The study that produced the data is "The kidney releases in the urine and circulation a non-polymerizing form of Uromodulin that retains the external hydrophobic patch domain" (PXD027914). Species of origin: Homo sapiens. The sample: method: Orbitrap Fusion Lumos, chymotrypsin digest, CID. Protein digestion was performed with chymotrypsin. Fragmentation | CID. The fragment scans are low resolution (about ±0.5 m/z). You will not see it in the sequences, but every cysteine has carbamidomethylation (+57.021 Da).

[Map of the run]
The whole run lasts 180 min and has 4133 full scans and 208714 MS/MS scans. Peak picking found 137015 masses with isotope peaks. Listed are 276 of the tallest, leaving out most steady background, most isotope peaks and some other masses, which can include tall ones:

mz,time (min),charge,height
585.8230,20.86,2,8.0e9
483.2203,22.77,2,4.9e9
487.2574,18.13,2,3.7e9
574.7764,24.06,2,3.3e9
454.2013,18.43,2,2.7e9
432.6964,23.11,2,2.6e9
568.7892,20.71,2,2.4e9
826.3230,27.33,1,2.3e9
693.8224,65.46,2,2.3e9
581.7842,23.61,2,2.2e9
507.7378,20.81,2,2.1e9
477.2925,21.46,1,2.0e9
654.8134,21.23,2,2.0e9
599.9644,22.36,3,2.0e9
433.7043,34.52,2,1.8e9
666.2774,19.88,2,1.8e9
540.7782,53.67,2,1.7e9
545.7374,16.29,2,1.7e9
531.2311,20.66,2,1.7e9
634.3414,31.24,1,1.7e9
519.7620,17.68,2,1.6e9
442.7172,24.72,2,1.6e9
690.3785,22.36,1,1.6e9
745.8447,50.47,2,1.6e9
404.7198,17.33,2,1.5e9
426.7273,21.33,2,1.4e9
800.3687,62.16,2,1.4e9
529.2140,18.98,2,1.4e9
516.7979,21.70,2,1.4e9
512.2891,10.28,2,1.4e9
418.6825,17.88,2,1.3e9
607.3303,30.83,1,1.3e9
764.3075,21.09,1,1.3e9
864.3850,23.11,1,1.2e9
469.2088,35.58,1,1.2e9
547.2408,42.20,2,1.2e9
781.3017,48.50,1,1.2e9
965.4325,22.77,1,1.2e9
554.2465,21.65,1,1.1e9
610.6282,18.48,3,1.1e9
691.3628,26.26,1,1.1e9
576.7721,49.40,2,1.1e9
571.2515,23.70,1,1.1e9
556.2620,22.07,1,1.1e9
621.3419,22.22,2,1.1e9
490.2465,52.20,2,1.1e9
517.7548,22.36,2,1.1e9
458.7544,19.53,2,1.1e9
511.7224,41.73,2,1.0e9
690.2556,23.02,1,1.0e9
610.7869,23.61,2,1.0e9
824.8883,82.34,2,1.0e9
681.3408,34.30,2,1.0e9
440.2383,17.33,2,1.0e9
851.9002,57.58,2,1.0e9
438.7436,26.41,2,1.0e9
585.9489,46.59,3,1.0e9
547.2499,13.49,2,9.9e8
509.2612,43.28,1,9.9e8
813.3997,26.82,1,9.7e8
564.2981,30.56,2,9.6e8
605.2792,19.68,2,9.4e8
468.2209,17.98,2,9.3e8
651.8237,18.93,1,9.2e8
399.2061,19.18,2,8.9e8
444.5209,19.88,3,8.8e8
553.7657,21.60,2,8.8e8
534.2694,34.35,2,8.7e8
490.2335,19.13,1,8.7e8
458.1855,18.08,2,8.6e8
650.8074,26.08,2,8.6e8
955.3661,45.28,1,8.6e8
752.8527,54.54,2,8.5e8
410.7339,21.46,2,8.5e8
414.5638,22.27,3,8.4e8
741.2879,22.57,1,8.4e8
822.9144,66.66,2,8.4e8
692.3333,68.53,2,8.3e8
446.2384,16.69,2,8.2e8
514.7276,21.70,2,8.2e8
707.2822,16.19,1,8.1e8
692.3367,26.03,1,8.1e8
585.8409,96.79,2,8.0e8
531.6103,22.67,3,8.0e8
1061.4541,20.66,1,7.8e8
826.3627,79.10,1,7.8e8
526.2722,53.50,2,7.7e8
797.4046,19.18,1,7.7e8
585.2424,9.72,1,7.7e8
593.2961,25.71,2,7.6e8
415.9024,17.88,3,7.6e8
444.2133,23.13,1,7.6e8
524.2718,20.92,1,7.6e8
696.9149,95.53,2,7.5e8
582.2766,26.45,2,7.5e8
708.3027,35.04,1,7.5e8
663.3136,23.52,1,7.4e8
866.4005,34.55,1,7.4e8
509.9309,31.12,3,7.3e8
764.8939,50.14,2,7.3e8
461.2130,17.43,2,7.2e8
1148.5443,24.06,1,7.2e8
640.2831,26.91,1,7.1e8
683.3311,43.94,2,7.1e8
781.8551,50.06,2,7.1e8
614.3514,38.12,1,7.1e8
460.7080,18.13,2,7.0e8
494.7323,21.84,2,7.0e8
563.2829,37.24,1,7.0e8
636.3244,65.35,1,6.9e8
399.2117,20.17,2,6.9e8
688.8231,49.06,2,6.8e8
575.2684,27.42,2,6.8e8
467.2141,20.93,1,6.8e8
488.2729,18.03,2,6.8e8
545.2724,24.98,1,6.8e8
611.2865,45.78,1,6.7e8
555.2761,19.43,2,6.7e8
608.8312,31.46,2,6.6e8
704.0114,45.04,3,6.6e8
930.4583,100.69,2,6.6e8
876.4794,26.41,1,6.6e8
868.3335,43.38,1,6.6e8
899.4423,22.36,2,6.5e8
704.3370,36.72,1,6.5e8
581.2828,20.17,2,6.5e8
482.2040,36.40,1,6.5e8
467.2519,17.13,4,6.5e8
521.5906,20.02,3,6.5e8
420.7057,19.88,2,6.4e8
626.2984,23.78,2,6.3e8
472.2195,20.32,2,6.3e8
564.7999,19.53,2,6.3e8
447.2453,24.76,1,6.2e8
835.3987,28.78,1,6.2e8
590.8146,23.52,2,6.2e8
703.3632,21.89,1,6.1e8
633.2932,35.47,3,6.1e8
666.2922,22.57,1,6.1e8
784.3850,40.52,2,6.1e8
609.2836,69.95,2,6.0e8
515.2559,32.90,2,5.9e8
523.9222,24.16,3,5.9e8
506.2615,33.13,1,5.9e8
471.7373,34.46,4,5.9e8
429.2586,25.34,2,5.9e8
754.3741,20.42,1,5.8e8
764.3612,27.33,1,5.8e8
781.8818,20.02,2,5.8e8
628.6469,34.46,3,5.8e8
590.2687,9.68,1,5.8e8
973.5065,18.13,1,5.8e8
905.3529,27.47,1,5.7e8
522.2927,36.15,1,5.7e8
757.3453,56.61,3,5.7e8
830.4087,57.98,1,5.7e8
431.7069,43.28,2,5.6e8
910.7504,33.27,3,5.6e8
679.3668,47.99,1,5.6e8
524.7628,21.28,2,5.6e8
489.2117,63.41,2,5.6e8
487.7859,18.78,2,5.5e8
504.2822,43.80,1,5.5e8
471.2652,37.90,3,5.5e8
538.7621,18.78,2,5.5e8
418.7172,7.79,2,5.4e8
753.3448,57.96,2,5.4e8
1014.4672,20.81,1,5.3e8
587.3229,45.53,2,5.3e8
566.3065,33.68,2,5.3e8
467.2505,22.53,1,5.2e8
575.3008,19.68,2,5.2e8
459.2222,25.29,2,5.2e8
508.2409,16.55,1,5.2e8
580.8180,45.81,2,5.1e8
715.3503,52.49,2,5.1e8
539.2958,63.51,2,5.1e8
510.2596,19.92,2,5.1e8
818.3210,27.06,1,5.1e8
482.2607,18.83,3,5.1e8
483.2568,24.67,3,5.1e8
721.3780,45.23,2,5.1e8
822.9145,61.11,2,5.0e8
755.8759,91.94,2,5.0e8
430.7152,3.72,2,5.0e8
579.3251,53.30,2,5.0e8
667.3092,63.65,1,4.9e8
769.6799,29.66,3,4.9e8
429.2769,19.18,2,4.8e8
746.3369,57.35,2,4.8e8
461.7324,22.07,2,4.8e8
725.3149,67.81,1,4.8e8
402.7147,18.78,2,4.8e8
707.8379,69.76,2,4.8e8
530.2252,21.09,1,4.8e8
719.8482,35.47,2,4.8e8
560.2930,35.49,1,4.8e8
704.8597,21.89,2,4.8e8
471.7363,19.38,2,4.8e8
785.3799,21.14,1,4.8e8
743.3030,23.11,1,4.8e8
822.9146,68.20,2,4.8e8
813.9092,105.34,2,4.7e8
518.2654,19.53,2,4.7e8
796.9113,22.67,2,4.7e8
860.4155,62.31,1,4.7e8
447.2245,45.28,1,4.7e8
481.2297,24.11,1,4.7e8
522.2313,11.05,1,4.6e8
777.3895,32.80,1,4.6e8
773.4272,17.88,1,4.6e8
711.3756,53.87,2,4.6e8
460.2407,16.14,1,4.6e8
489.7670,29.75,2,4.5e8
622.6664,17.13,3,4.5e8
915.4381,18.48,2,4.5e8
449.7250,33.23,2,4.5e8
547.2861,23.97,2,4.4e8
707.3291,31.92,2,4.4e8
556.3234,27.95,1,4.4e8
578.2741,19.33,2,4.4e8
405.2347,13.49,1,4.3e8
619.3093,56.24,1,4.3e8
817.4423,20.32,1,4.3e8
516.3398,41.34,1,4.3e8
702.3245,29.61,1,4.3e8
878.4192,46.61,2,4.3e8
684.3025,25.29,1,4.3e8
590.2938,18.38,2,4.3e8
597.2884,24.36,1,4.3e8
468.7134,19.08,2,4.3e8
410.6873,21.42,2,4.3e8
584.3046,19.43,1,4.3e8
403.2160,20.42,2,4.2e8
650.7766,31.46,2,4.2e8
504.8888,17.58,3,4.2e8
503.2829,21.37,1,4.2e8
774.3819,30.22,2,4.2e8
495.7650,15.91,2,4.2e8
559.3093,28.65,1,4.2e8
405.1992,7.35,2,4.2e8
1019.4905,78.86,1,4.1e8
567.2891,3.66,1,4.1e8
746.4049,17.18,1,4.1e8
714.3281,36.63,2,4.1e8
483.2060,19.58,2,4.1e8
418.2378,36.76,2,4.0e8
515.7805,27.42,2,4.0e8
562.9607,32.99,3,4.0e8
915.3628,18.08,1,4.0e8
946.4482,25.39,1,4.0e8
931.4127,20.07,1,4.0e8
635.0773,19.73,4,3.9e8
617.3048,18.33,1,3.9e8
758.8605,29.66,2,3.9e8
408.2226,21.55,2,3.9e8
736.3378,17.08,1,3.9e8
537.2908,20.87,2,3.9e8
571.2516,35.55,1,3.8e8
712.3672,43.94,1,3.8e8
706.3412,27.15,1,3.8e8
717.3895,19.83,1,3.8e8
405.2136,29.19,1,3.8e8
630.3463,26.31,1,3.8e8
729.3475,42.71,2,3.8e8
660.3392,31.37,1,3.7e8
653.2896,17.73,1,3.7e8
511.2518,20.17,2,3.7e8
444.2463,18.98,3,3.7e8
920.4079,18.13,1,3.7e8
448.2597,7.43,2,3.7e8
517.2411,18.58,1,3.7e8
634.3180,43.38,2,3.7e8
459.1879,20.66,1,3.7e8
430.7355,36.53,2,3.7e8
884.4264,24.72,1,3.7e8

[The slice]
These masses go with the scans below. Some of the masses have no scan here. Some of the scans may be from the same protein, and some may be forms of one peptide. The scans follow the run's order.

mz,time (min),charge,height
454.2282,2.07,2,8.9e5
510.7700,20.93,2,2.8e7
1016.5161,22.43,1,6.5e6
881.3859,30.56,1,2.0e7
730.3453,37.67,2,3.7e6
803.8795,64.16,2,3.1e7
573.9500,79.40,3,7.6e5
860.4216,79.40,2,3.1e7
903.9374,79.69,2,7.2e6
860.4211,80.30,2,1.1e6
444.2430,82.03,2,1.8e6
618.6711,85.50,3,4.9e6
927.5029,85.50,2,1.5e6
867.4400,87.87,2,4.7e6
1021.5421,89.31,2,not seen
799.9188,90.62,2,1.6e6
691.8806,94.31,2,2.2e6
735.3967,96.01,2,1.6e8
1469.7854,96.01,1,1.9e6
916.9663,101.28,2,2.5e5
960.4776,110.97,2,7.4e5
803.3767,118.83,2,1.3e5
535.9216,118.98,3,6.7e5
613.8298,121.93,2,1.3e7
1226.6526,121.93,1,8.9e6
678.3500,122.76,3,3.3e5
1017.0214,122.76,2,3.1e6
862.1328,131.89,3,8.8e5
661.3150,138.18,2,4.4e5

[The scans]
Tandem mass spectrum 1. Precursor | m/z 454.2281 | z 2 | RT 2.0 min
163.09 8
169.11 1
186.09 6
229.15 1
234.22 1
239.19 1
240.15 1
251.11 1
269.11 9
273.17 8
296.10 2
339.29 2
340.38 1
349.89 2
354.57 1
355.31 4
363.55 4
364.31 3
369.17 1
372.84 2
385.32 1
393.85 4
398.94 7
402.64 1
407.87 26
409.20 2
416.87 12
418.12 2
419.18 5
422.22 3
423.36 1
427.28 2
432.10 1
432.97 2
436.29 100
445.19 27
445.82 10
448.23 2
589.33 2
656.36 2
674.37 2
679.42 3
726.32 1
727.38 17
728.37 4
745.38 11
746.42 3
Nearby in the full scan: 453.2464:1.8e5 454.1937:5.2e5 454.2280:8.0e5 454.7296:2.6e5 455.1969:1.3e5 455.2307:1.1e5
Likeliest peptide: EVRTSTASG (almost certain, 99%)
From: Basement membrane-specific heparan sulfate proteoglycan core protein (HSPG2, P98160)
Peak annotations:
- 163.09: y2
- 407.87: b8-H2O 2+
- 416.87: b8 2+
- 422.22: y5
- 445.19: p-H2O 2+
- 679.42: y7
- 727.38: b7-H2O
- 745.38: b7
- 746.42: b7 iso1

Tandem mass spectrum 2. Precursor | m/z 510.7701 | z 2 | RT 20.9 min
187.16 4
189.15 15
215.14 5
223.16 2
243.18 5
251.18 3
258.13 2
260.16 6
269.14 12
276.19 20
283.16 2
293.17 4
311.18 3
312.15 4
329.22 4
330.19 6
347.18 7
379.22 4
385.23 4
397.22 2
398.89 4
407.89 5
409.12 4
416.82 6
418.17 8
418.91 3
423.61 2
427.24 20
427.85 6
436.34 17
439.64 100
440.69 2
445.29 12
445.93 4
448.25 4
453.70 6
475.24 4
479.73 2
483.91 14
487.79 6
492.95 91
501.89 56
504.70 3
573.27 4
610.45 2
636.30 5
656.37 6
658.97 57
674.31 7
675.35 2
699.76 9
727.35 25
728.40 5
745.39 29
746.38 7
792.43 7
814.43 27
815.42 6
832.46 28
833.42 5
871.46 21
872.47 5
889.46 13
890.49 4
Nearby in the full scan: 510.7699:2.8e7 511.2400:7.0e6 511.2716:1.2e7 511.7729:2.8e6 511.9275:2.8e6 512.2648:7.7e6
Relative to scan 1, this peptide measures about 113.08 Da heavier. Recurring here: that scan's b7. Shifted by that mass: that scan's y2 to 276.19 (y3 here), y7 to 792.43 (y8 here).
Likeliest peptide: EVRTSTASGL (almost certain, 99%)
From: Basement membrane-specific heparan sulfate proteoglycan core protein (HSPG2, P98160)
Peak annotations:
- 189.15: y2
- 258.13: y3-H2O
- 276.19: y3
- 329.22: y4-H2O
- 347.18: y4
- 385.23: b3
- 445.29: b9 2+
- 448.25: y5
- 501.89: p-H2O 2+
- 573.27: b5
- 636.30: y7
- 656.37: b6-H2O
- 674.31: b6
- 675.35: b6 iso1
- 727.35: b7-H2O
- 745.39: b7
- 746.38: b7 iso1
- 792.43: y8
- 814.43: b8-H2O
- 832.46: b8
- 833.42: b8 iso1
- 871.46: b9-H2O
- 889.46: b9
- 890.49: b9 iso1

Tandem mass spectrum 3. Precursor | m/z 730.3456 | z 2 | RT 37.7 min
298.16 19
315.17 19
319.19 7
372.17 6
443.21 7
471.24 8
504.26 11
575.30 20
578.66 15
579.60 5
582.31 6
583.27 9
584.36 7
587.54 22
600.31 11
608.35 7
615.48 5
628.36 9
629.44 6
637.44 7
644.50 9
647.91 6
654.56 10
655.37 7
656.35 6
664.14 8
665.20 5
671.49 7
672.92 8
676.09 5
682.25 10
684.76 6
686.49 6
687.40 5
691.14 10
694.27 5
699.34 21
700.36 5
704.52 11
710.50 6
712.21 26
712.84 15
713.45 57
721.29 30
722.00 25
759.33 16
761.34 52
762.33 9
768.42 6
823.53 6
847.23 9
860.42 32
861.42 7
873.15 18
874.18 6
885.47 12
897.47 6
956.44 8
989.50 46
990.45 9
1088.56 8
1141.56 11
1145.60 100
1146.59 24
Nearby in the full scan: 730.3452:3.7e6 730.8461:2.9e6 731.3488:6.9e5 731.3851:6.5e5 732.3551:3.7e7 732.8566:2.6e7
Likeliest peptide: WQGVEVGEAGQGKD (almost certain, 99%)
From: Basement membrane-specific heparan sulfate proteoglycan core protein (HSPG2, P98160)
Peak annotations:
- 298.16: b2-NH3
- 315.17: b2
- 319.19: y3
- 372.17: b3
- 443.21: a4
- 471.24: b4
- 504.26: y5
- 575.30: y6
- 582.31: b5-H2O
- 583.27: b5-NH3
- 600.31: b5
- 628.36: y13-H2O 2+
- 637.44: y13 2+
- 671.49: a6
- 682.25: b6-NH3
- 699.34: b6
- 700.36: b6 iso1
- 721.29: p-H2O 2+
- 761.34: y8
- 762.33: y8 iso1
- 860.42: y9
- 861.42: y9 iso1
- 885.47: b8
- 956.44: b9
- 989.50: y10
- 990.45: y10 iso1
- 1088.56: y11
- 1141.56: b11
- 1145.60: y12
- 1146.59: y12 iso1

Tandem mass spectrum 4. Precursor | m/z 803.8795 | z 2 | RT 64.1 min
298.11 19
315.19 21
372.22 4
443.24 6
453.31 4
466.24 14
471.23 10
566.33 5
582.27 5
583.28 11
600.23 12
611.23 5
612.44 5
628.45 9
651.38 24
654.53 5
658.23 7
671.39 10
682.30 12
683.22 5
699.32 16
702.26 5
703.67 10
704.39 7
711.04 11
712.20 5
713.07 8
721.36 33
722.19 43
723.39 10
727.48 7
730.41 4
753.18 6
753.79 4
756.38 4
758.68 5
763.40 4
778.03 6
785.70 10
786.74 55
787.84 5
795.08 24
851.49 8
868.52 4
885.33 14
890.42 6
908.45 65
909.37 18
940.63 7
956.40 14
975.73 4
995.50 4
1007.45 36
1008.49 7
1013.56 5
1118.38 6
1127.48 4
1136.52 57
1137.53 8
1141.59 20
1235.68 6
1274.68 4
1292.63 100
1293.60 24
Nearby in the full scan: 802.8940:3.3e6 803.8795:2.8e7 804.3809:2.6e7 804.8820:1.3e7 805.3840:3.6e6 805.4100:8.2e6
Relative to scan 3, this peptide measures about 147.07 Da heavier. Recurring here: that scan's b2, b3, b4, b5, b6, b8, b9 and b11. Moved by the same mass: scan 3's y3 to 466.24 (y4 here), y5 to 651.38 (y6 here), y6 to 722.19 (y7 here), y8 to 908.45 (y9 here), y9 to 1007.45 (y10 here).
Likeliest peptide: WQGVEVGEAGQGKDF (almost certain, 99%)
From: Basement membrane-specific heparan sulfate proteoglycan core protein (HSPG2, P98160)
Peak annotations:
- 298.11: b2-NH3
- 315.19: b2
- 372.22: b3
- 443.24: a4
- 453.31: b4-H2O
- 466.24: y4
- 471.23: b4
- 582.27: b5-H2O
- 583.28: b5-NH3
- 600.23: b5
- 651.38: y6
- 671.39: a6
- 682.30: b6-NH3
- 683.22: b6-NH3 iso1
- 699.32: b6
- 704.39: y7-H2O
- 711.04: y14 2+
- 721.36: b14 2+
- 722.19: y7
- 723.39: y7 iso1
- 756.38: b7
- 795.08: p-H2O 2+
- 851.49: y8
- 868.52: b8-NH3
- 885.33: b8
- 890.42: y9-H2O
- 908.45: y9
- 909.37: y9 iso1
- 956.40: b9
- 995.50: b10-H2O
- 1007.45: y10
- 1008.49: y10 iso1
- 1013.56: b10
- 1136.52: y11
- 1137.53: y11 iso1
- 1141.59: b11
- 1235.68: y12
- 1274.68: y13-H2O
- 1292.63: y13
- 1293.60: y13 iso1

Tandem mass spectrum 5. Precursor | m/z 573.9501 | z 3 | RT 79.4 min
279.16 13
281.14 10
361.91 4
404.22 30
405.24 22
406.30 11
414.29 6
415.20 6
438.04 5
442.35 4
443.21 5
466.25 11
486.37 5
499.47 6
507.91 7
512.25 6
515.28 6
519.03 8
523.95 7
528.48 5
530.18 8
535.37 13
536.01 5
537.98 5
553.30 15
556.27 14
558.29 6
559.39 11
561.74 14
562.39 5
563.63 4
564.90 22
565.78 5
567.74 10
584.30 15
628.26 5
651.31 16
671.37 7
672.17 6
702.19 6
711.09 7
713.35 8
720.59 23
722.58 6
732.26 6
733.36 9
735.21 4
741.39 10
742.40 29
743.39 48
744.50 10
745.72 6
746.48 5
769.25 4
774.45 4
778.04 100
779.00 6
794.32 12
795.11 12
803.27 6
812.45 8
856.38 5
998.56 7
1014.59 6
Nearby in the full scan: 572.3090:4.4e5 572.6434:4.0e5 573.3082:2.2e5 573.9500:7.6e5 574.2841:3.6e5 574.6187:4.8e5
Compared with scan 4, this peptide measures about 113.08 Da heavier. Shared peaks include scan 4's y4, y6 and y14 2+. Moved by the same mass, divided by the ion's charge: scan 4's b4 to 584.30 (b5 here), b5 to 713.35 (b6 here), b6 to 812.45 (b7 here), b8 to 998.56 (b9 here), b14 2+ to 778.04 (b15 2+ here).
Likeliest peptide: LWQGVEVGEAGQGKDF (almost certain, 99%)
From: Basement membrane-specific heparan sulfate proteoglycan core protein (HSPG2, P98160)
Peak annotations:
- 281.14: y2
- 466.25: y4
- 535.37: b10 2+
- 556.27: a5
- 584.30: b5
- 651.31: y6
- 711.09: y14 2+
- 713.35: b6
- 720.59: b14 2+
- 778.04: b15 2+
- 812.45: b7
- 998.56: b9

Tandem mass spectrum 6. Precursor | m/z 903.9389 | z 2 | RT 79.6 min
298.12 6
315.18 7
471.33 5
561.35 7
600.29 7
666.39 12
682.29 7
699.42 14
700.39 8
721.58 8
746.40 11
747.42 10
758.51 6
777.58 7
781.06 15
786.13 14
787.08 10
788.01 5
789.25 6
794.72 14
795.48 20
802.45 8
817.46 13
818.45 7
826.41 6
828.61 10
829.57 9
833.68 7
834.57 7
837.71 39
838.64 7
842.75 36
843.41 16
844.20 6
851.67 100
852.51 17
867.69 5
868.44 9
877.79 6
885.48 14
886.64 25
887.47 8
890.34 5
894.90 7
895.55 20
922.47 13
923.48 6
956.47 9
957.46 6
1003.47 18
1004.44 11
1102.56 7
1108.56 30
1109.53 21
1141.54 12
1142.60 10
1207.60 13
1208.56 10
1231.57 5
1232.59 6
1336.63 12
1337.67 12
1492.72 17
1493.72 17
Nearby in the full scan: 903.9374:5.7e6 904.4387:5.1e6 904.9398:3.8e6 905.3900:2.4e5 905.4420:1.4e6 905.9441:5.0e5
Against scan 4, this peptide measures about 200.12 Da heavier. Shared peaks include that scan's b2, b4, b5, b6, b8, b9, b11 and b14 2+. Shifted by that mass: that scan's y4 to 666.39 (y6 here), y7 to 922.47 (y9 here), y9 to 1108.56 (y11 here), y10 to 1207.60 (y12 here), y11 to 1336.63 (y13 here).
Likeliest peptide: WQGVEVGEAGQGKDFIS (almost certain, 99%)
From: Basement membrane-specific heparan sulfate proteoglycan core protein (HSPG2, P98160)
Peak annotations:
- 298.12: b2-NH3
- 315.18: b2
- 471.33: b4
- 600.29: b5
- 666.39: y6
- 682.29: b6-NH3
- 699.42: b6
- 700.39: b6 iso1
- 721.58: b14 2+
- 851.67: b16 2+ or y8
- 868.44: b8-NH3
- 885.48: b8
- 894.90: p-H2O 2+
- 922.47: y9
- 923.48: y9 iso1
- 956.47: b9
- 957.46: b9 iso1
- 1108.56: y11
- 1109.53: y11 iso1
- 1141.54: b11
- 1142.60: b11 iso1
- 1207.60: y12
- 1208.56: y12 iso1
- 1336.63: y13
- 1337.67: y13 iso1
- 1492.72: y15
- 1493.72: y15 iso1

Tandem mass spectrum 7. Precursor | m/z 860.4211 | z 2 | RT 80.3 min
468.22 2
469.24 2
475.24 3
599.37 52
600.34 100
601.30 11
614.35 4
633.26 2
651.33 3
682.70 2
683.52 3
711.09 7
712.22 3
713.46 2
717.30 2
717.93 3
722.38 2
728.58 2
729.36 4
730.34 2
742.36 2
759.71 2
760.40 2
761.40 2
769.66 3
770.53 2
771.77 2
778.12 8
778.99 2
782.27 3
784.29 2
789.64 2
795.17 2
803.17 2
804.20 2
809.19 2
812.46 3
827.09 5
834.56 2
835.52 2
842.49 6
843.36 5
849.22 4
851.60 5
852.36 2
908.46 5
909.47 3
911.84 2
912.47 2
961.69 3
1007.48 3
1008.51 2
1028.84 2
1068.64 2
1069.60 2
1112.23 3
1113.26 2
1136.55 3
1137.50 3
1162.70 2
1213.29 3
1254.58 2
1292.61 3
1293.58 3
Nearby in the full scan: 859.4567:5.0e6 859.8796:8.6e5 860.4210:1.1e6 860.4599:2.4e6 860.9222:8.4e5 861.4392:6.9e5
Against scan 4, the neutral mass is about 113.08 Da heavier. The peaks in common include scan 4's y6, y7, y9, y10, y11 and y13. Moved by the same mass: that scan's b6 to 812.46 (b7 here), b9 to 1069.60 (b10 here).
Likeliest peptide: LWQGVEVGEAGQGKDF (highly likely, 90%)
From: Basement membrane-specific heparan sulfate proteoglycan core protein (HSPG2, P98160)
Peak annotations:
- 651.33: y6
- 722.38: y7
- 812.46: b7
- 908.46: y9
- 909.47: y9 iso1
- 1007.48: y10
- 1008.51: y10 iso1
- 1069.60: b10
- 1136.55: y11
- 1137.50: y11 iso1
- 1292.61: y13
- 1293.58: b13-H2O

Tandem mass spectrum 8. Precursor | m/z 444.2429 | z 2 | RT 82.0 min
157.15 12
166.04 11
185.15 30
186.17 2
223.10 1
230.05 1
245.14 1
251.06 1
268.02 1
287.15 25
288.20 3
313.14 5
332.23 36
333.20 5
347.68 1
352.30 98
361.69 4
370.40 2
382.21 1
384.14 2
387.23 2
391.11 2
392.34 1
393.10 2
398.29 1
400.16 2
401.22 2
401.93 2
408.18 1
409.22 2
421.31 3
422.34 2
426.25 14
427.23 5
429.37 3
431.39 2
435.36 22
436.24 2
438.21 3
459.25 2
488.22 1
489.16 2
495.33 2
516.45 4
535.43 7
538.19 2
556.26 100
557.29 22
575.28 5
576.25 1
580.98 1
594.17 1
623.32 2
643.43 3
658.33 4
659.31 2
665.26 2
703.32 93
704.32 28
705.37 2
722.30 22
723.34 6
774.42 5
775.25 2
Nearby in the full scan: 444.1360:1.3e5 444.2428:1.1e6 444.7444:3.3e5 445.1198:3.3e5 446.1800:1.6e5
Likeliest peptide: LAFPGHVF (highly likely, 95%)
From: Basement membrane-specific heparan sulfate proteoglycan core protein (HSPG2, P98160)
Peak annotations:
- 157.15: a2
- 166.04: y1
- 185.15: b2
- 332.23: b3
- 352.30: y6 2+
- 429.37: b4
- 435.36: p-H2O 2+
- 556.26: y5
- 557.29: y5 iso1
- 703.32: y6
- 704.32: y6 iso1
- 722.30: b7
- 723.34: b7 iso1
- 774.42: y7
- 775.25: y7 iso1

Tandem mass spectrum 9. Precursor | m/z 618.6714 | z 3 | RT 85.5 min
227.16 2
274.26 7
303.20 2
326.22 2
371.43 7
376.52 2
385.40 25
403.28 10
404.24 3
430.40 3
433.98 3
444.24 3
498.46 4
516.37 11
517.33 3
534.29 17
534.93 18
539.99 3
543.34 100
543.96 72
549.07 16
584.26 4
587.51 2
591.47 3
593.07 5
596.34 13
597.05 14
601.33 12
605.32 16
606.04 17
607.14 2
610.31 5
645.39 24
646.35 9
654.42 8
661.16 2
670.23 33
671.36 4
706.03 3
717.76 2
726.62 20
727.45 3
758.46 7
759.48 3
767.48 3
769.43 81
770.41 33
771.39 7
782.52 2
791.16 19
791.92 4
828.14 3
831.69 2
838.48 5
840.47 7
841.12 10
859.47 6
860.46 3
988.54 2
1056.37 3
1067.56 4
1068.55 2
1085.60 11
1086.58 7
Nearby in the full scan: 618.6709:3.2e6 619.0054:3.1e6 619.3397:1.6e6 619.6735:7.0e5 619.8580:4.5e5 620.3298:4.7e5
Likeliest peptide: SRSLPEVPETIELEVR (almost certain, 99%)
From: Basement membrane-specific heparan sulfate proteoglycan core protein (HSPG2, P98160)
Peak annotations:
- 227.16: b2-NH3
- 274.26: y2
- 303.20: a3
- 385.40: b7 2+
- 403.28: y3
- 404.24: y3 iso1
- 430.40: y7 2+
- 433.98: b8 2+
- 444.24: b4
- 516.37: y4
- 517.33: y4 iso1
- 534.29: y9-H2O 2+
- 543.34: y9 2+
- 549.07: b10 2+
- 593.07: y10 2+
- 596.34: b11-H2O 2+
- 605.32: b11 2+
- 645.39: y5
- 646.35: y5 iso1
- 670.23: b12 2+ or b6
- 706.03: y12 2+
- 726.62: b13 2+
- 758.46: y6
- 759.48: y6 iso1
- 769.43: b7
- 770.41: b7 iso1
- 791.16: b14 2+
- 840.47: b15 2+
- 859.47: y7
- 860.46: y7 iso1
- 988.54: y8
- 1067.56: y9-H2O
- 1085.60: y9
- 1086.58: y9 iso1

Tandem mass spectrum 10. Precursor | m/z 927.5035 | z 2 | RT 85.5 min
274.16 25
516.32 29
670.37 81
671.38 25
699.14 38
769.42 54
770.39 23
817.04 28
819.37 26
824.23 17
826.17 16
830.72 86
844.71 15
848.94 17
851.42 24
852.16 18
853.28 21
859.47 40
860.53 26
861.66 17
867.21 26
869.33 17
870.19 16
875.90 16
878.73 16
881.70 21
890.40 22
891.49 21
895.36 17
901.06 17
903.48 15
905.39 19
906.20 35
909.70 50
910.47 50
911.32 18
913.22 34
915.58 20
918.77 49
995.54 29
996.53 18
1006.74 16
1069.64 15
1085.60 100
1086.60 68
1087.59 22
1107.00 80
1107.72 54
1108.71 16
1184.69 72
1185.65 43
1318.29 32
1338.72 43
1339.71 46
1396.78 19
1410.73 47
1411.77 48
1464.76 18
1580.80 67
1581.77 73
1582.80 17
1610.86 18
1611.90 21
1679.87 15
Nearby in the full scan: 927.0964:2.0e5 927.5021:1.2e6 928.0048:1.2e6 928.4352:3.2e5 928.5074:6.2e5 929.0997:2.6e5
The same neutral mass as scan 9, at another charge and at about the same time. Shared peaks include scan 9's b7, y2, y4, y7 and y9.
Likeliest peptide: SRSLPEVPETIELEVR (almost certain, 99%)
From: Basement membrane-specific heparan sulfate proteoglycan core protein (HSPG2, P98160)
Peak annotations:
- 274.16: y2
- 516.32: y4
- 670.37: b6
- 671.38: b6 iso1
- 769.42: b7
- 770.39: b7 iso1
- 859.47: y7
- 860.53: y7 iso1
- 918.77: p-H2O 2+
- 995.54: b9
- 996.53: b9 iso1
- 1085.60: y9
- 1086.60: y9 iso1
- 1184.69: y10
- 1185.65: y10 iso1
- 1338.72: b12
- 1410.73: y12
- 1411.77: y12 iso1
- 1580.80: b14
- 1581.77: b14 iso1
- 1610.86: y14
- 1611.90: y14 iso1
- 1679.87: b15

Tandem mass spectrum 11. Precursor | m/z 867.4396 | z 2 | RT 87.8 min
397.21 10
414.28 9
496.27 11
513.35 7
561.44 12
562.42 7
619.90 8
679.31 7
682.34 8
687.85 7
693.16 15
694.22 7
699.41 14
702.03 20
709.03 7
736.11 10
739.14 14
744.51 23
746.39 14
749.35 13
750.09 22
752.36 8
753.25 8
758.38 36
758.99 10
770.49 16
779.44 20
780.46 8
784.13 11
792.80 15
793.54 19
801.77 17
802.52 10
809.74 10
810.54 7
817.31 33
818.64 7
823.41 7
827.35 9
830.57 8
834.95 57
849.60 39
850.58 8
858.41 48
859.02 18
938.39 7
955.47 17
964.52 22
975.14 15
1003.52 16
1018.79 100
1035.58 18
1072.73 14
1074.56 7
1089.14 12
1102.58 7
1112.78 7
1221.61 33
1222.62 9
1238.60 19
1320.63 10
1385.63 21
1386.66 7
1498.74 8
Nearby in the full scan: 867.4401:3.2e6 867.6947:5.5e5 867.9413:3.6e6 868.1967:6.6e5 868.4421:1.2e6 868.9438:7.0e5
Likeliest peptide: QGVEVGEAGQGKDFISL (almost certain, 99%)
From: Basement membrane-specific heparan sulfate proteoglycan core protein (HSPG2, P98160)
Peak annotations:
- 397.21: b4-NH3
- 414.28: b4
- 496.27: b5-NH3
- 513.35: b5
- 682.34: b7-NH3
- 699.41: b7
- 702.03: b14 2+
- 752.36: b8-H2O
- 758.38: b15 2+
- 770.49: b8
- 779.44: y7
- 780.46: y7 iso1
- 827.35: b9
- 858.41: p-H2O 2+
- 938.39: b10-NH3
- 955.47: b10
- 964.52: y9
- 1035.58: y10
- 1221.61: y12
- 1222.62: y12 iso1
- 1238.60: b13-NH3
- 1320.63: y13
- 1385.63: b14-NH3
- 1386.66: b14-NH3 iso1
- 1498.74: b15-NH3

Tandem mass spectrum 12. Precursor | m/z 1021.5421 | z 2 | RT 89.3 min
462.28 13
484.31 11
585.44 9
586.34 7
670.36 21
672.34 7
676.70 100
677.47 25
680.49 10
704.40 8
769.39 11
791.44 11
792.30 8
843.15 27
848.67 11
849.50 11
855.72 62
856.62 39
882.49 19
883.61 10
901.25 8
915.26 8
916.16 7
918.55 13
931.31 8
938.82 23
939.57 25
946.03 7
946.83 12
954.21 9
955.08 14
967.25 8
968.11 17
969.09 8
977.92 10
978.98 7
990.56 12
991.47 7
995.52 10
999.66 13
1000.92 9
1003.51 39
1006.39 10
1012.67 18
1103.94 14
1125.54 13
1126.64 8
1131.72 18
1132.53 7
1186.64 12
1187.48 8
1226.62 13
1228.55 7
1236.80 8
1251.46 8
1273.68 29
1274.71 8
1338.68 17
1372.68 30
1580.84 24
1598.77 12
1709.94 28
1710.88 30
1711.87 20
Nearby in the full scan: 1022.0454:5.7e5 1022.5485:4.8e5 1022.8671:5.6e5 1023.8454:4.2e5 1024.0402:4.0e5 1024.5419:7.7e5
Compared with scan 10, the neutral mass is about 188.08 Da heavier. Shared peaks include that scan's b6, b7, b9, b12 and b14. Moved by the same mass: scan 10's y2 to 462.28 (y4 here), y4 to 704.40 (y6 here), y9 to 1273.68 (y11 here), y10 to 1372.68 (y12 here), y12 to 1598.77 (y14 here).
Likeliest peptide: SRSLPEVPETIELEVRTS (almost certain, 99%)
From: Basement membrane-specific heparan sulfate proteoglycan core protein (HSPG2, P98160)
Peak annotations:
- 462.28: y4
- 670.36: b6
- 704.40: y6
- 769.39: b7
- 918.55: b16 2+
- 995.52: b9
- 1012.67: p-H2O 2+
- 1273.68: y11
- 1274.71: y11 iso1
- 1338.68: b12
- 1372.68: y12
- 1580.84: b14
- 1598.77: y14
- 1711.87: y15

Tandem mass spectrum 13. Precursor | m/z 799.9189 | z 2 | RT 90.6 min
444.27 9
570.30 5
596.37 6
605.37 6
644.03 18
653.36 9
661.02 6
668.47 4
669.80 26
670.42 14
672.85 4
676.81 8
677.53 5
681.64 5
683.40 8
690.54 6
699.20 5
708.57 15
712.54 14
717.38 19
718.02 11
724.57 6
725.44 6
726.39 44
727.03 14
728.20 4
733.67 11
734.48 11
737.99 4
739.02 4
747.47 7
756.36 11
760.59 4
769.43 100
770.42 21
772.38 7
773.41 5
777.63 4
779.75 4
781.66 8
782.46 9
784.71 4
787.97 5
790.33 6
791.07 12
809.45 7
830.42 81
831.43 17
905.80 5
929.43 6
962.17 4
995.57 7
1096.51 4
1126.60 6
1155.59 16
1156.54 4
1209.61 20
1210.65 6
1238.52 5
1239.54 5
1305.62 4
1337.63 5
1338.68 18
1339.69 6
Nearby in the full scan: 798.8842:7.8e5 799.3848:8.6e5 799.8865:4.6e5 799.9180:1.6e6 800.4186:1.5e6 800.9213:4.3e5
Relative to scan 9, this peptide measures about 255.17 Da lighter. The peaks in common include that scan's b4, b7 and b13 2+. Moved by the same mass: scan 9's y9 to 830.42 (y7 here).
Likeliest peptide: SRSLPEVPETIELE (almost certain, 99%)
From: Basement membrane-specific heparan sulfate proteoglycan core protein (HSPG2, P98160)
Peak annotations:
- 444.27: b4
- 653.36: b6-NH3
- 670.42: b6
- 726.39: b13 2+
- 756.36: y13 2+
- 769.43: b7
- 770.42: b7 iso1
- 791.07: p-H2O 2+
- 830.42: y7
- 831.43: y7 iso1
- 929.43: y8
- 995.57: b9
- 1096.51: b10
- 1155.59: y10
- 1156.54: y10 iso1
- 1209.61: b11
- 1210.65: b11 iso1
- 1337.63: y12-H2O
- 1338.68: b12
- 1339.69: b12 iso1

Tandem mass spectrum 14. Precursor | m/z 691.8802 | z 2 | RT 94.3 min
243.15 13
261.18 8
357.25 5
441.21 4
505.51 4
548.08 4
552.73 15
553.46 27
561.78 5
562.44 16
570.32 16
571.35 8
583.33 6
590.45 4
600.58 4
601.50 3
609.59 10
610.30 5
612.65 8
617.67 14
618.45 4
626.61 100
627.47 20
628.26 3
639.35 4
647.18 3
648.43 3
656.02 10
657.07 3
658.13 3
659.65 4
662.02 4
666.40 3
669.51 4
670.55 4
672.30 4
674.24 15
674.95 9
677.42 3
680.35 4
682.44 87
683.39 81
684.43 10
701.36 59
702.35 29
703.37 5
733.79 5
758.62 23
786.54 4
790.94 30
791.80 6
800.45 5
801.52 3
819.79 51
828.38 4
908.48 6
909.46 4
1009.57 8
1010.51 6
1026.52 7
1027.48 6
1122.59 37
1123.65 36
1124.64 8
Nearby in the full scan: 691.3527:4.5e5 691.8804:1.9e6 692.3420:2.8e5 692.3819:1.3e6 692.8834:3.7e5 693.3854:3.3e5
Likeliest peptide: RSLPEVPETIEL (almost certain, 99%)
From: Basement membrane-specific heparan sulfate proteoglycan core protein (HSPG2, P98160)
Peak annotations:
- 243.15: y2-H2O
- 261.18: y2
- 357.25: b3
- 583.33: b5
- 626.61: b11 2+
- 682.44: b6
- 701.36: y6
- 702.35: y6 iso1
- 800.45: y7
- 801.52: y7 iso1
- 908.48: b8
- 909.46: b8 iso1
- 1009.57: b9
- 1010.51: b9 iso1
- 1026.52: y9
- 1027.48: y9 iso1
- 1122.59: b10

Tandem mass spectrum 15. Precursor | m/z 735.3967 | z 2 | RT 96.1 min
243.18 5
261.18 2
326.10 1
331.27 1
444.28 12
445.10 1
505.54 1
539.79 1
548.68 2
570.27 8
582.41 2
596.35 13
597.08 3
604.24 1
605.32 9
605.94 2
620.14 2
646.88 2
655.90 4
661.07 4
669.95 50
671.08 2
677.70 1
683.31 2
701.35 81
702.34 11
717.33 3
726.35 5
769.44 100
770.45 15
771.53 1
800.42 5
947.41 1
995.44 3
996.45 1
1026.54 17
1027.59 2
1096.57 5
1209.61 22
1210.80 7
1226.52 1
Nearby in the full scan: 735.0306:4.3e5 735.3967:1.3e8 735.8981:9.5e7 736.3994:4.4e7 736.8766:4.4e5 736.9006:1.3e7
Compared with scan 14, this peptide measures about 87.03 Da heavier. The peaks in common include scan 14's y2, y6, y7 and y9. Shifted by that mass: scan 14's b3 to 444.28 (b4 here), b6 to 769.44 (b7 here), b8 to 995.44 (b9 here), b9 to 1096.57 (b10 here), b10 to 1209.61 (b11 here).
Likeliest peptide: SRSLPEVPETIEL (almost certain, 99%)
From: Basement membrane-specific heparan sulfate proteoglycan core protein (HSPG2, P98160)
Peak annotations:
- 243.18: y2-H2O
- 261.18: y2
- 444.28: b4
- 445.10: b4 iso1
- 548.68: b10 2+
- 596.35: b11-H2O 2+
- 605.32: b11 2+
- 669.95: b12 2+
- 683.31: y6-H2O
- 701.35: y6
- 702.34: y6 iso1
- 726.35: p-H2O 2+
- 769.44: b7
- 770.45: b7 iso1
- 800.42: y7
- 995.44: b9
- 996.45: b9 iso1
- 1026.54: y9
- 1027.59: y9 iso1
- 1096.57: b10
- 1209.61: b11
- 1210.80: b11 iso1

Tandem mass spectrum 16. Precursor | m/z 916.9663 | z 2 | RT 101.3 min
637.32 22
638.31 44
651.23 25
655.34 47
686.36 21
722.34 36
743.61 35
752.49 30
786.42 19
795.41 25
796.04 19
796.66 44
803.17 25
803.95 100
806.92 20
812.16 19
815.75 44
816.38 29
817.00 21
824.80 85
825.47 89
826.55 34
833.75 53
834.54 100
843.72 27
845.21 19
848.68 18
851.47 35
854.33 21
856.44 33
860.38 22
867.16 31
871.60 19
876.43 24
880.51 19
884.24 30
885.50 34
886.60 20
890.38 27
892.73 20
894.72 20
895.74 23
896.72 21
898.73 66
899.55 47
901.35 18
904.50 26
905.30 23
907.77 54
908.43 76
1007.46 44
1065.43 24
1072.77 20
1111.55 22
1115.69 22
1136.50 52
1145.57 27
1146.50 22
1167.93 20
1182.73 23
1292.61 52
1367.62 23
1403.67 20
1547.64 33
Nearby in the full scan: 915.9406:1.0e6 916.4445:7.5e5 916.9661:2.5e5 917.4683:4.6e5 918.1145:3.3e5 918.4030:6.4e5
Against scan 5, this peptide measures about 113.09 Da heavier. The peaks in common include that scan's y6. Moved by the same mass, divided by the ion's charge: scan 5's b9 to 1111.55 (b10 here), b15 2+ to 834.54 (b16 2+ here).
Likeliest peptide: LLWQGVEVGEAGQGKDF (almost certain, 99%)
From: Basement membrane-specific heparan sulfate proteoglycan core protein (HSPG2, P98160)
Peak annotations:
- 651.23: y6
- 722.34: y7
- 803.95: y15 2+
- 834.54: b16 2+
- 851.47: y8
- 860.38: y16 2+
- 890.38: y9-H2O
- 907.77: p-H2O 2+
- 908.43: y9
- 1007.46: y10
- 1111.55: b10
- 1136.50: y11
- 1182.73: b11
- 1292.61: y13
- 1367.62: b13
- 1403.67: y14-NH3

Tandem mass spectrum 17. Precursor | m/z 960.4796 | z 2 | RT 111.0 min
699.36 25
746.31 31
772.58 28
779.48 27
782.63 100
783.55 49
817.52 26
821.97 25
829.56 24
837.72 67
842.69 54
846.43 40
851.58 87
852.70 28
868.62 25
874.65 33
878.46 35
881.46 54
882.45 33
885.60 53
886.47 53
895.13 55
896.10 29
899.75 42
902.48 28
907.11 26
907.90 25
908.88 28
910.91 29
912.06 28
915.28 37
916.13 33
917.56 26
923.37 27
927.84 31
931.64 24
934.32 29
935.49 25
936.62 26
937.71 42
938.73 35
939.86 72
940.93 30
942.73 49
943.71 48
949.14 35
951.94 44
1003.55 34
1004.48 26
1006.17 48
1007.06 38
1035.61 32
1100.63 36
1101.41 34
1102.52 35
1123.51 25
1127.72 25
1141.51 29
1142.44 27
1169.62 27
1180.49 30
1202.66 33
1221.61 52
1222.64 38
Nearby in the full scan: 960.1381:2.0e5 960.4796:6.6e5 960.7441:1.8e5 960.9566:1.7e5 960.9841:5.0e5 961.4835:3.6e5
Against scan 6, this peptide measures about 113.08 Da heavier. Recurring here: that scan's b6, b8 and b11. Moved by the same mass: that scan's y6 to 779.48 (y7 here), y9 to 1035.61 (y10 here), y11 to 1221.61 (y12 here).
Likeliest peptide: WQGVEVGEAGQGKDFISL (highly likely, 90%)
From: Basement membrane-specific heparan sulfate proteoglycan core protein (HSPG2, P98160)
Peak annotations:
- 699.36: b6
- 779.48: y7
- 885.60: b8
- 1035.61: y10
- 1123.51: b11-H2O
- 1141.51: b11
- 1180.49: b12-H2O
- 1221.61: y12
- 1222.64: y12 iso1

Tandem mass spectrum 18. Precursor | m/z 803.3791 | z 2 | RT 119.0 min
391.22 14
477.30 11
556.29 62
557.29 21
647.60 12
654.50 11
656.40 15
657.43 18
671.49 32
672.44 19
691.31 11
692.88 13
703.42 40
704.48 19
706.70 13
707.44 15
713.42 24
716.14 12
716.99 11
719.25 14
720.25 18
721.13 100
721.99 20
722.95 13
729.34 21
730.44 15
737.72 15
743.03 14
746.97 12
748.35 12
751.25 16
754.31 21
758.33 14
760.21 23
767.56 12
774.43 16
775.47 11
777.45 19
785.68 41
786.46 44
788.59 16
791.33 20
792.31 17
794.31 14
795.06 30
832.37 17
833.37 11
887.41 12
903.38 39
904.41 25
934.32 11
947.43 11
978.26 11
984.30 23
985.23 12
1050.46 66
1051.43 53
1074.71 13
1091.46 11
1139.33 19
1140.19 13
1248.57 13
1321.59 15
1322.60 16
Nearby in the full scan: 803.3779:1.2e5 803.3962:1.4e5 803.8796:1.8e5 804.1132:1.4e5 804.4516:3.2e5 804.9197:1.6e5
Against scan 8, the neutral mass is about 718.27 Da heavier. Recurring here: scan 8's y5, y6 and y7. Moved by the same mass: scan 8's b2 to 903.38 (b8 here), b3 to 1050.46 (b9 here).
Likeliest peptide: FHDDGFLAFPGHVF (almost certain, 99%)
From: Basement membrane-specific heparan sulfate proteoglycan core protein (HSPG2, P98160)
Peak annotations:
- 556.29: y5
- 557.29: y5 iso1
- 671.49: b12 2+
- 691.31: a6
- 703.42: y6
- 704.48: y6 iso1
- 719.25: b6
- 721.13: b13 2+ or y13-H2O 2+
- 774.43: y7
- 794.31: p-H2O 2+
- 832.37: b7
- 833.37: b7 iso1
- 887.41: y8
- 903.38: b8
- 904.41: b8 iso1
- 1050.46: b9
- 1051.43: b9 iso1
- 1091.46: y10
- 1321.59: y12

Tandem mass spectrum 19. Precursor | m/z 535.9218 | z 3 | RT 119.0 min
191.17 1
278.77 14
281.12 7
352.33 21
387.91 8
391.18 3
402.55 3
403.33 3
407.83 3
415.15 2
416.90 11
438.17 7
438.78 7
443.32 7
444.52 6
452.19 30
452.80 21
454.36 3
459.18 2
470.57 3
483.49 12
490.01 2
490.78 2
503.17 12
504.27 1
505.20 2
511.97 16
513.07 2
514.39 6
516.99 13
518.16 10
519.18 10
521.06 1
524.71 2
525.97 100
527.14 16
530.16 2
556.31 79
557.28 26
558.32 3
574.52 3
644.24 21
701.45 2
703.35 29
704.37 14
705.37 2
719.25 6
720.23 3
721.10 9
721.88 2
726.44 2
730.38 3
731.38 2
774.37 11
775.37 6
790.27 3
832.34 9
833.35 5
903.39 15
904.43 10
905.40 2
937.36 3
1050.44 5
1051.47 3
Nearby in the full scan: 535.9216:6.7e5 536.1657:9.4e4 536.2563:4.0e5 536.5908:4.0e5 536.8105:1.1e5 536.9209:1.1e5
Same neutral mass as scan 18, at another charge and at about the same time. Shared peaks include that scan's b6, b7, b8, b9, y5, y6 and y7.
Likeliest peptide: FHDDGFLAFPGHVF (almost certain, 99%)
From: Basement membrane-specific heparan sulfate proteoglycan core protein (HSPG2, P98160)
Peak annotations:
- 278.77: y5 2+
- 352.33: y6 2+
- 387.91: y7 2+
- 416.90: b7 2+
- 443.32: b8-H2O 2+
- 452.19: b8 2+
- 459.18: y4
- 525.97: b9 2+
- 556.31: y5
- 557.28: y5 iso1
- 703.35: y6
- 704.37: y6 iso1
- 719.25: b6
- 720.23: b6 iso1
- 721.10: b13 2+ or y13-H2O 2+
- 774.37: y7
- 775.37: y7 iso1
- 832.34: b7
- 833.35: b7 iso1
- 903.39: b8
- 904.43: b8 iso1
- 1050.44: b9
- 1051.47: b9 iso1

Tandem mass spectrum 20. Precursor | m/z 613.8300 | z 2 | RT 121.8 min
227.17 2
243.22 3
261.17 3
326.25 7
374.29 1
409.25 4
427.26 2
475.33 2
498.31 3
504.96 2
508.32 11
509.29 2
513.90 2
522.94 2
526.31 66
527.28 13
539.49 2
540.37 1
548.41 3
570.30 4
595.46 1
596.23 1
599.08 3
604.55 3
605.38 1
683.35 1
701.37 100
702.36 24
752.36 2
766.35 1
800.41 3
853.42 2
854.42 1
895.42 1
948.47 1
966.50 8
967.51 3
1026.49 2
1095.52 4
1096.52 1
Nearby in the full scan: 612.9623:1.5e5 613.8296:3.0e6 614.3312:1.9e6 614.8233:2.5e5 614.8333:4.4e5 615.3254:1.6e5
Compared with scan 14, the neutral mass is about 156.10 Da lighter. The peaks in common include that scan's y2, y6 and y7. Shifted by that mass: that scan's b5 to 427.26 (b4 here), b6 to 526.31 (b5 here), b8 to 752.36 (b7 here), b9 to 853.42 (b8 here), b10 to 966.50 (b9 here).
Likeliest peptide: SLPEVPETIEL (almost certain, 99%)
From: Basement membrane-specific heparan sulfate proteoglycan core protein (HSPG2, P98160)
Peak annotations:
- 243.22: y2-H2O
- 261.17: y2
- 409.25: b4-H2O
- 427.26: b4
- 475.33: y4
- 498.31: a5
- 508.32: b5-H2O
- 526.31: b5
- 527.28: b5 iso1
- 701.37: y6
- 702.36: y6 iso1
- 752.36: b7
- 800.41: y7
- 853.42: b8
- 948.47: b9-H2O
- 966.50: b9
- 967.51: b9 iso1
- 1095.52: b10
- 1096.52: b10 iso1

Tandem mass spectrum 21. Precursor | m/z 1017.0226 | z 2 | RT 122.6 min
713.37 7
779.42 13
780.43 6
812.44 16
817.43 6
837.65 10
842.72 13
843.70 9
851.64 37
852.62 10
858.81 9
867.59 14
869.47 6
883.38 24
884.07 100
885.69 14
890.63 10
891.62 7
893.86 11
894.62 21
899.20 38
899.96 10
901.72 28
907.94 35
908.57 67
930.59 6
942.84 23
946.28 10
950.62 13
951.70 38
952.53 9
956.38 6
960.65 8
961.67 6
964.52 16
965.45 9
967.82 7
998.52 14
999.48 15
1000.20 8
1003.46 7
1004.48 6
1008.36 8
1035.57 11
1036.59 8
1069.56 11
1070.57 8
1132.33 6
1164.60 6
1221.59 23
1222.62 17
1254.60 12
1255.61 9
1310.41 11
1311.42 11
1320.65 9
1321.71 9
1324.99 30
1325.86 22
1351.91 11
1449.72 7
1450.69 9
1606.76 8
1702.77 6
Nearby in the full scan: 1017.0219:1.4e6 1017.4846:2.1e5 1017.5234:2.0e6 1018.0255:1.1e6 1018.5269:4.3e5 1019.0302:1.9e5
Relative to scan 17, this peptide measures about 113.09 Da heavier. Shared peaks include that scan's y7, y10 and y12. Shifted by that mass: scan 17's b6 to 812.44 (b7 here), b8 to 998.52 (b9 here), b11 to 1254.60 (b12 here).
Likeliest peptide: LWQGVEVGEAGQGKDFISL (almost certain, 99%)
From: Basement membrane-specific heparan sulfate proteoglycan core protein (HSPG2, P98160)
Peak annotations:
- 713.37: b6
- 779.42: y7
- 780.43: y7 iso1
- 812.44: b7
- 851.64: b16 2+
- 867.59: y17 2+
- 869.47: b8
- 907.94: b17 2+
- 951.70: b18 2+ or y18-H2O 2+
- 960.65: y18 2+
- 964.52: y9
- 965.45: y9 iso1
- 998.52: b9
- 1035.57: y10
- 1036.59: y10 iso1
- 1069.56: b10
- 1070.57: b10 iso1
- 1164.60: y11
- 1221.59: y12
- 1222.62: y12 iso1
- 1254.60: b12
- 1255.61: b12 iso1
- 1320.65: y13
- 1321.71: y13 iso1
- 1449.72: y14

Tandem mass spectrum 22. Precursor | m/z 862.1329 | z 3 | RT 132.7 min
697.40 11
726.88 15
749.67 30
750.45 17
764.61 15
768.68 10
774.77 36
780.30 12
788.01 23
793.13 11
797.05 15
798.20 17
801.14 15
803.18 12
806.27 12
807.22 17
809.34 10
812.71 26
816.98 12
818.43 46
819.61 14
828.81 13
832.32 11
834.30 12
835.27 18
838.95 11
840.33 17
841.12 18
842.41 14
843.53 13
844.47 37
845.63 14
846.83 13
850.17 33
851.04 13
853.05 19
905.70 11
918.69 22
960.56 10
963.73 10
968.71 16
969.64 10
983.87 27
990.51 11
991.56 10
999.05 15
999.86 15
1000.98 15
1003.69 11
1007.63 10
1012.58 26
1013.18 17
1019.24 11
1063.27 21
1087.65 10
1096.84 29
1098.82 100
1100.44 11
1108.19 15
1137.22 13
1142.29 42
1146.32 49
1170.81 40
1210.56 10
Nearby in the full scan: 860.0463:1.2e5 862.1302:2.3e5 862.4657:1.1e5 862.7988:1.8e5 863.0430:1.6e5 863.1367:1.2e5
Likeliest peptide: SRSLPEVPETIELEVRTSTASGLL (highly likely, 90%)
From: Basement membrane-specific heparan sulfate proteoglycan core protein (HSPG2, P98160)
Peak annotations:
- 818.43: b23 3+
- 905.70: y9
- 918.69: b16 2+
- 1012.58: b18 2+
- 1063.27: b19 2+
- 1098.82: b20 2+
- 1142.29: b21 2+
- 1170.81: b22 2+

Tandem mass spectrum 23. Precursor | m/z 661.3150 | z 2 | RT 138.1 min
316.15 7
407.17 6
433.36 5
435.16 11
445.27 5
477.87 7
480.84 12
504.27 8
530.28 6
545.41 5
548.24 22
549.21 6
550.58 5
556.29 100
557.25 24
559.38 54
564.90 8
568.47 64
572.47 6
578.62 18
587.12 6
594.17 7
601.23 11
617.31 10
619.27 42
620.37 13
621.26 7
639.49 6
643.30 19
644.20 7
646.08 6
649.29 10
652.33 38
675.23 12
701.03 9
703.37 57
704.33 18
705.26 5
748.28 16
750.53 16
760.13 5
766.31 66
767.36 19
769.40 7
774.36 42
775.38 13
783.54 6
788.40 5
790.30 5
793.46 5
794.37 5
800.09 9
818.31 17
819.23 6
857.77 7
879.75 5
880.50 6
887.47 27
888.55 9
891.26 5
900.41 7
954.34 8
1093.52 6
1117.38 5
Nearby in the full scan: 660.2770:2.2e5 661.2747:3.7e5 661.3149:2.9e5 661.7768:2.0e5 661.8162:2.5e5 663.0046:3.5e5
Against scan 19, the neutral mass is about 284.13 Da lighter. Shared peaks include scan 19's y5, y6 and y7. Moved by the same mass: scan 19's b6 to 435.16 (b4 here), b7 to 548.24 (b5 here), b8 to 619.27 (b6 here), b9 to 766.31 (b7 here).
Likeliest peptide: DDGFLAFPGHVF (highly likely, 90%)
From: Basement membrane-specific heparan sulfate proteoglycan core protein (HSPG2, P98160)
Peak annotations:
- 407.17: a4
- 435.16: b4
- 530.28: b5-H2O
- 548.24: b5
- 549.21: b5 iso1
- 556.29: y5
- 557.25: y5 iso1
- 601.23: b6-H2O
- 619.27: b6
- 620.37: b6 iso1
- 652.33: p-H2O 2+
- 703.37: y6
- 704.33: y6 iso1
- 748.28: b7-H2O
- 766.31: b7
- 767.36: b7 iso1
- 774.36: y7
- 775.38: y7 iso1
- 887.47: y8
- 888.55: y8 iso1

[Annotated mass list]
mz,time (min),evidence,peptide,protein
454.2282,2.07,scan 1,EVRTSTASG,HSPG2
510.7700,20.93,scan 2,EVRTSTASGL,HSPG2
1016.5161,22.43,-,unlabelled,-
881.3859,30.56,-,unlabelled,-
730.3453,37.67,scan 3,WQGVEVGEAGQGKD,HSPG2
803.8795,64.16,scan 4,WQGVEVGEAGQGKDF,HSPG2
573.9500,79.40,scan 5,LWQGVEVGEAGQGKDF,HSPG2
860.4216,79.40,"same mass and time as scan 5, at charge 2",LWQGVEVGEAGQGKDF,HSPG2
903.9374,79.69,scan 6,WQGVEVGEAGQGKDFIS,HSPG2
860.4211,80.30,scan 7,LWQGVEVGEAGQGKDF,HSPG2
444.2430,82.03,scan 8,LAFPGHVF,HSPG2
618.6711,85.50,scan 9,SRSLPEVPETIELEVR,HSPG2
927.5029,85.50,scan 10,SRSLPEVPETIELEVR,HSPG2
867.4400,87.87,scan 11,QGVEVGEAGQGKDFISL,HSPG2
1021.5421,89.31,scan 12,SRSLPEVPETIELEVRTS,HSPG2
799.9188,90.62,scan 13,SRSLPEVPETIELE,HSPG2
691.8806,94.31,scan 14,RSLPEVPETIEL,HSPG2
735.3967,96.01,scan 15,SRSLPEVPETIEL,HSPG2
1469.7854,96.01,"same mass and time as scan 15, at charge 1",SRSLPEVPETIEL,HSPG2
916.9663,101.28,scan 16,LLWQGVEVGEAGQGKDF,HSPG2
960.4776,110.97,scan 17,WQGVEVGEAGQGKDFISL,HSPG2
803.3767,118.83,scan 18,FHDDGFLAFPGHVF,HSPG2
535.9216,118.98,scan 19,FHDDGFLAFPGHVF,HSPG2
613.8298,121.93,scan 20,SLPEVPETIEL,HSPG2
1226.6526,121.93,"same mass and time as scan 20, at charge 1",SLPEVPETIEL,HSPG2
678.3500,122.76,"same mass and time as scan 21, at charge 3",LWQGVEVGEAGQGKDFISL,HSPG2
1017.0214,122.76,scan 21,LWQGVEVGEAGQGKDFISL,HSPG2
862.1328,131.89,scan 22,SRSLPEVPETIELEVRTSTASGLL,HSPG2
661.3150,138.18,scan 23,DDGFLAFPGHVF,HSPG2

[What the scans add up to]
- Scans 1, 2, 3, 4, 5, 6, 7, 8, 9, 10, 11, 12, 13, 14, 15, 16, 17, 18, 19, 20, 21, 22 and 23: 20 peptides of Basement membrane-specific heparan sulfate proteoglycan core protein (HSPG2, P98160). These scans cover residues 4206-4262 of its 4391 residues.